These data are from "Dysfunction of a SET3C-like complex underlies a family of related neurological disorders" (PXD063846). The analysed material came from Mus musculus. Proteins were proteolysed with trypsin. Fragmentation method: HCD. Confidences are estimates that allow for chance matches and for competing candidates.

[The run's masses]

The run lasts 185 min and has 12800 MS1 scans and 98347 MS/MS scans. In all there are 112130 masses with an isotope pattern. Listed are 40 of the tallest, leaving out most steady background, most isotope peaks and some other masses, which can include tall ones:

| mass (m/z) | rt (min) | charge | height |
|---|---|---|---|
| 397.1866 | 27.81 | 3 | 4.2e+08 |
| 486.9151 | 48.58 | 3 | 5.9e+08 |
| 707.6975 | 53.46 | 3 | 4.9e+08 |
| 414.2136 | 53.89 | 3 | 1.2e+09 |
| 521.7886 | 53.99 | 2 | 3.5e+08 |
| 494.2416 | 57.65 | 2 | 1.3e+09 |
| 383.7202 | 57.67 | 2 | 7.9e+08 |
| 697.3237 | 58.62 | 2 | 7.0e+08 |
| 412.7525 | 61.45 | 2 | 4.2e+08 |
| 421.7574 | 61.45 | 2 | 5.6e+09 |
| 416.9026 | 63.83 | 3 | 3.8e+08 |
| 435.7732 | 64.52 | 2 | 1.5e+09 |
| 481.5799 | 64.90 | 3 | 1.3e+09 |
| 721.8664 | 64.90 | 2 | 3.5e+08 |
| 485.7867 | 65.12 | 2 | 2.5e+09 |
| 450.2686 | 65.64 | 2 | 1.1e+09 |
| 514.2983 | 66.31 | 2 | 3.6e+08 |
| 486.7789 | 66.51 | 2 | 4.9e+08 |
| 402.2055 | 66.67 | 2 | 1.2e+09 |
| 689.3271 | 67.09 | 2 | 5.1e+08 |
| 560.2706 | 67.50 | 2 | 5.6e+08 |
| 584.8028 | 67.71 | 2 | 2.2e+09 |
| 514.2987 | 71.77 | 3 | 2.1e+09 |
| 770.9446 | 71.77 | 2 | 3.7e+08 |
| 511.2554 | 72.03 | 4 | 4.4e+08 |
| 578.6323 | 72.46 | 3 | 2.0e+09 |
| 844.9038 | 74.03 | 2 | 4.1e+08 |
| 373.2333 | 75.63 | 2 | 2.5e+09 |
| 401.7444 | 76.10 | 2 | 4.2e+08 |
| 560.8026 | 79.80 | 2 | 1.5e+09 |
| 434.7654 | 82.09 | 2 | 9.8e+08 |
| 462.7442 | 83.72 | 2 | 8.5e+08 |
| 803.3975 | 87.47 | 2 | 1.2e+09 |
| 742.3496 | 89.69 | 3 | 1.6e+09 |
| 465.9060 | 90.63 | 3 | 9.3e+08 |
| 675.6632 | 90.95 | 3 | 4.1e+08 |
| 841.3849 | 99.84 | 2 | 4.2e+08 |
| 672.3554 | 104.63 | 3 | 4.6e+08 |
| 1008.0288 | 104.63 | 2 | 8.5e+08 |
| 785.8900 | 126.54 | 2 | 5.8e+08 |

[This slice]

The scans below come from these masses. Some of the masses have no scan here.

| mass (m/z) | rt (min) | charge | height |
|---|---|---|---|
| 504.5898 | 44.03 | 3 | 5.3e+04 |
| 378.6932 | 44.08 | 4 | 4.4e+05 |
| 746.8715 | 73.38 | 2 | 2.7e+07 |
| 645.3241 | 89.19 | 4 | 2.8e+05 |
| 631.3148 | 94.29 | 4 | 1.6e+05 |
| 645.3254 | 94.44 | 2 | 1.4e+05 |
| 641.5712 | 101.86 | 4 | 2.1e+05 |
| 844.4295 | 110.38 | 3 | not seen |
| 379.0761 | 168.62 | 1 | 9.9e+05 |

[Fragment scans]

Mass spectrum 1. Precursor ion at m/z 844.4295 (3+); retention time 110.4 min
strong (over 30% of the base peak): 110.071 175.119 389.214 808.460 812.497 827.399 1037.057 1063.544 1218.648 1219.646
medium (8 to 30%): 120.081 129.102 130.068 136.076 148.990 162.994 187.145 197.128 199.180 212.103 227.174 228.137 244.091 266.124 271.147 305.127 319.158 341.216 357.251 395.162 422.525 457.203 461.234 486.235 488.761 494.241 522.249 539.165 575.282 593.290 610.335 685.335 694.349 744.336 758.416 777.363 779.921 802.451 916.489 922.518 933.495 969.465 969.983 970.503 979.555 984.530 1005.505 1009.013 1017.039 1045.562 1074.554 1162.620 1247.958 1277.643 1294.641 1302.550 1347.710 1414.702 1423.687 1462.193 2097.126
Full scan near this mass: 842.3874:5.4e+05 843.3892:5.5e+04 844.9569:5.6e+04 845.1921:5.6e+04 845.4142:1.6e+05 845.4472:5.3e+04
Fragment assignments:
110.071  immonium H
130.068  a1
136.076  immonium Y
175.119  y1
271.147  b2
341.216  int. VQI
494.241  b9-NH3(2+)
522.249  b4
575.282  b5-H2O
593.290  b5
685.335  b12(2+)
777.363  b7
969.983  y17(2+)
1005.505  y18(2+)
1063.544  y9
1162.620  y10
1277.643  y11
1414.702  y12
Proposed sequence: (+26)-MLNHAPSVQIHDVPADLLTYDR
P(correct): 0.35
Not ruled out: another sequence or form (confidence 0.65)

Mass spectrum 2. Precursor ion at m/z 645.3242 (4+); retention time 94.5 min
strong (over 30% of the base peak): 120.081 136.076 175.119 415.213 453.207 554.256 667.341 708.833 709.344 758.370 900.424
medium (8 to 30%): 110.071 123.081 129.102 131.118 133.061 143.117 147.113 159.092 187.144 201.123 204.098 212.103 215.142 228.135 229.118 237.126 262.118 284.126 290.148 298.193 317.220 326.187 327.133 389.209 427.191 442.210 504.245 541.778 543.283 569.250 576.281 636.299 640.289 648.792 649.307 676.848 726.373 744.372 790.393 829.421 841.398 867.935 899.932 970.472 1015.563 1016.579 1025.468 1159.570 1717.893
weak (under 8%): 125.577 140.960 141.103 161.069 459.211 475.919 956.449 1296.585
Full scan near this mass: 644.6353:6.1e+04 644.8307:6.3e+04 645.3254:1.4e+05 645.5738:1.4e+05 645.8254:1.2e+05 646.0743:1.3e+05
Fragment assignments:
110.071  immonium H
136.076  immonium Y
175.119  y1
284.126  int. PAD
290.148  y2
453.207  y3
554.256  y4
569.250  b4
640.289  b5
667.341  y5
708.833  b12(2+)
758.370  b13(2+)
899.932  b16(2+)
Proposed sequence: (cam)-M(ox)LNHAPSVQIHDVPADLLTYDR
P(correct): 0.65
Not ruled out: M(ox)LNH(cam)APSVQIHDVPADLLTYDR (confidence 0.05); another sequence or form (confidence 0.30)

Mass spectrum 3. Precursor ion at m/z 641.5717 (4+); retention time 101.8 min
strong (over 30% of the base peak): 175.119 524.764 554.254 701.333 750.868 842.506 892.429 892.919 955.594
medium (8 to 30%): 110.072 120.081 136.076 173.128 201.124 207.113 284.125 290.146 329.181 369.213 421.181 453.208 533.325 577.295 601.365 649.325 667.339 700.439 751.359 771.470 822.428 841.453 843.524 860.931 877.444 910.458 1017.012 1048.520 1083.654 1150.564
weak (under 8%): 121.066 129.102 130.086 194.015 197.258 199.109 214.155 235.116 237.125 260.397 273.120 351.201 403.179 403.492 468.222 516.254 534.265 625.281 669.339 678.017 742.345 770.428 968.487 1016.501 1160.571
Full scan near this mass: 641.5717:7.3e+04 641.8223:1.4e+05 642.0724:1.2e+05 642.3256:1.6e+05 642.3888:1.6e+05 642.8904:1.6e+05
Fragment assignments:
110.072  immonium H
136.076  immonium Y
175.119  y1
273.120  y2-NH3
284.125  int. PAD
290.146  y2
453.208  y3
554.254  y4
625.281  b5
649.325  y5-H2O
667.339  y5
701.333  b12(2+)
742.345  b13-NH3(2+)
750.868  b13(2+)
877.444  y7-H2O
892.429  b16(2+)
Proposed sequence: (ac)-M(ox)LNHAPSVQIHDVPADLLTYDR
P(correct): 0.35
Not ruled out: another sequence or form (confidence 0.65)

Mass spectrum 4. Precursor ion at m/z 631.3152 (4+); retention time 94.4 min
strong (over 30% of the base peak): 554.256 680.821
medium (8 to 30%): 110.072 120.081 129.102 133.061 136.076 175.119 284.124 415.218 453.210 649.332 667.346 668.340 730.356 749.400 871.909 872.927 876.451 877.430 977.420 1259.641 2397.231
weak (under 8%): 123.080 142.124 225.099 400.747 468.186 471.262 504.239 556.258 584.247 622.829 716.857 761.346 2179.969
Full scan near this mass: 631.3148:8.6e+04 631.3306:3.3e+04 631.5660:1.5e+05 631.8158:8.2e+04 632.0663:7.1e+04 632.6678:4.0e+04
Fragment assignments:
110.072  immonium H
136.076  immonium Y
175.119  y1
284.124  int. PAD
453.210  y3
554.256  y4
556.258  a5
584.247  b5
649.332  y5-H2O
667.346  y5
680.821  b12(2+)
730.356  b13(2+)
871.909  b16(2+)
877.430  y7-H2O
1259.641  y11-H2O
Proposed sequence: M(ox)LN(deam)HAPSVQIHDVPADLLTYDR
P(correct): 0.75
Not ruled out: another sequence or form (confidence 0.25)

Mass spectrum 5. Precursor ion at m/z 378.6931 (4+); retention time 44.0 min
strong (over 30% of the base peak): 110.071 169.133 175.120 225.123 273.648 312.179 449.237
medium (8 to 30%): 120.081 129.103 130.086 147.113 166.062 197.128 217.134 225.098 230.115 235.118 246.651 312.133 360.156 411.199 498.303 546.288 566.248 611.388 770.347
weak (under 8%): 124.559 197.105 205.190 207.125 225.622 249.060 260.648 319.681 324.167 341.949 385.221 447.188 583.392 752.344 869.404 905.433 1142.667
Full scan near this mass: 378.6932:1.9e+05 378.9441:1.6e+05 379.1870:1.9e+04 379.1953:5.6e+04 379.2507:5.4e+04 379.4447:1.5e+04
Fragment assignments:
110.071  immonium H
120.081  immonium F
169.133  a2
175.120  y1
197.105  int. SH-CO
197.128  b2
207.125  int. PH-CO
225.098  int. SH
225.123  y3(2+)
235.118  int. PH
260.648  b5(2+)
273.648  y4(2+)
312.133  int. SHS
312.179  y2
324.167  int. VSH
360.156  int. PFD
411.199  int. VSHS
447.188  int. SPFD
449.237  y3
546.288  y4
905.433  y7
Proposed sequence: PVVSHSPFDPHHR
P(correct): 0.99
Not ruled out: none

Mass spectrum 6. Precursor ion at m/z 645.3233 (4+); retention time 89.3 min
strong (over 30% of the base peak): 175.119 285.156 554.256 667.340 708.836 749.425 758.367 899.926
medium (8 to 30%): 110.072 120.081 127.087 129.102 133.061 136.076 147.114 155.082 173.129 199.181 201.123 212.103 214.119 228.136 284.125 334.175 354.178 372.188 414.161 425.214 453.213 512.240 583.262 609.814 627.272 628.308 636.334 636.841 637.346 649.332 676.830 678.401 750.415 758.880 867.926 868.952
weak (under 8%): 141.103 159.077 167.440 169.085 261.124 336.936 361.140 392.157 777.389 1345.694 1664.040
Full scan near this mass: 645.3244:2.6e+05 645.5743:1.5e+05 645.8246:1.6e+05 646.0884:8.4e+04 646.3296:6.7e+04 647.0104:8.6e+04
Fragment assignments:
110.072  immonium H
136.076  immonium Y
175.119  y1
228.136  int. LN
261.124  b2
284.125  int. PAD
334.175  y5(2+)
453.213  y3
554.256  y4
583.262  b5
649.332  y5-H2O
667.340  y5
708.836  b12(2+)
758.367  b13(2+)
899.926  b16(2+)
Proposed sequence: M(ox)LNHAPSVQIH(cam)DVPADLLTYDR
P(correct): 0.25
Not ruled out: M(ox)LNHAPSVQIHD(cam)VPADLLTYDR (confidence 0.10); another sequence or form (confidence 0.65)

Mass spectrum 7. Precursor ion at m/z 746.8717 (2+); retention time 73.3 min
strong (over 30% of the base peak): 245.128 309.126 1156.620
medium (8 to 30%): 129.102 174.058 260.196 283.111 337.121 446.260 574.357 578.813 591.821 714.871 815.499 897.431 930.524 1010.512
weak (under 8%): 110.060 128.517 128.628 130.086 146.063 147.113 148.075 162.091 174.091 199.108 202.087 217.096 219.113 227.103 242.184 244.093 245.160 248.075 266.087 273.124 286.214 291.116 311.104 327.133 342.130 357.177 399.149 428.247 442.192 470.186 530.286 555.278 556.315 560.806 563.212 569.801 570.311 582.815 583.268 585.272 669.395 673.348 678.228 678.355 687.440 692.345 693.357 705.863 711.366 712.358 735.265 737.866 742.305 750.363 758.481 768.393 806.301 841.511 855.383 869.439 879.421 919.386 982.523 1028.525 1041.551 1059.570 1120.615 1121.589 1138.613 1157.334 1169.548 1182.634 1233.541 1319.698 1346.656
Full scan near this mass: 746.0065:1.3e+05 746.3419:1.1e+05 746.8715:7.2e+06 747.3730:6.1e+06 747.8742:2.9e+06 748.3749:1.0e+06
Fragment assignments:
129.102  y1-H2O
130.086  y1-NH3
147.113  y1
242.184  y2-H2O
260.196  y2
327.133  b3
678.355  y6-H2O
692.345  b6-H2O
737.866  parent-H2O(2+)
879.421  y8-H2O
897.431  y8
1010.512  y9
1233.541  b11
1346.656  b12
Proposed sequence: (+26)-DANRLNSGSYELK
P(correct): 0.35
Not ruled out: another sequence or form (confidence 0.65)

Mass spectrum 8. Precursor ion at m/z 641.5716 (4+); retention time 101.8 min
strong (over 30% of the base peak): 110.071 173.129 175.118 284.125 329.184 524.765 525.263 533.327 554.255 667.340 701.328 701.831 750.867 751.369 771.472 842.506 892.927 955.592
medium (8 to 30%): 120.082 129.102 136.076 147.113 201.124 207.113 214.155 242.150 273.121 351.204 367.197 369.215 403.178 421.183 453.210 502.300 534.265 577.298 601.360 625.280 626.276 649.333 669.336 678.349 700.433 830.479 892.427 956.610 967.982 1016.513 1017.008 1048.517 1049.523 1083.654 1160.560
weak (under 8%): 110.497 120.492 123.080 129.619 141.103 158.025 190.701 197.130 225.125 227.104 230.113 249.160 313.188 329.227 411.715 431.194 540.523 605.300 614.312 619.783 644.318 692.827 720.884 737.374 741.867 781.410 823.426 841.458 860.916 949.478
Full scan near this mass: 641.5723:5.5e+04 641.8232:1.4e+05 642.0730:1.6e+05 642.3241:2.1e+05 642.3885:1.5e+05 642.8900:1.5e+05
Fragment assignments:
110.071  immonium H
136.076  immonium Y
175.118  y1
273.121  y2-NH3
284.125  int. PAD
453.210  y3
554.255  y4
625.280  b5
649.333  y5-H2O
667.340  y5
692.827  b12-NH3(2+)
701.328  b12(2+)
701.831  b12(2+) iso1
741.867  b13-H2O(2+)
750.867  b13(2+)
751.369  b13(2+) iso1
892.427  b16(2+)
892.927  b16(2+) iso1
949.478  y8-NH3
Proposed sequence: (ac)-M(ox)LNHAPSVQIHDVPADLLTYDR
P(correct): 0.35
Not ruled out: another sequence or form (confidence 0.65)

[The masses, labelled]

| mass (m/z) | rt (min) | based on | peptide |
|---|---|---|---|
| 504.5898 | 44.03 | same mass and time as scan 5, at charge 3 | PVVSHSPFDPHHR |
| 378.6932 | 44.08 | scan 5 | PVVSHSPFDPHHR |
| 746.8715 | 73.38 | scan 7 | (+26)-DANRLNSGSYELK (only a guess) |
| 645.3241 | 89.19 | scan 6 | M(ox)LNHAPSVQIH(cam)DVPADLLTYDR (only a guess) |
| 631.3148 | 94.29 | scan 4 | M(ox)LN(deam)HAPSVQIHDVPADLLTYDR (uncertain) |
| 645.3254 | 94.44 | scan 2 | (cam)-M(ox)LNHAPSVQIHDVPADLLTYDR (uncertain) |
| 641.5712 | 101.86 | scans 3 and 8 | (ac)-M(ox)LNHAPSVQIHDVPADLLTYDR (only a guess) |
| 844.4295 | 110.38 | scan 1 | (+26)-MLNHAPSVQIHDVPADLLTYDR (only a guess) |
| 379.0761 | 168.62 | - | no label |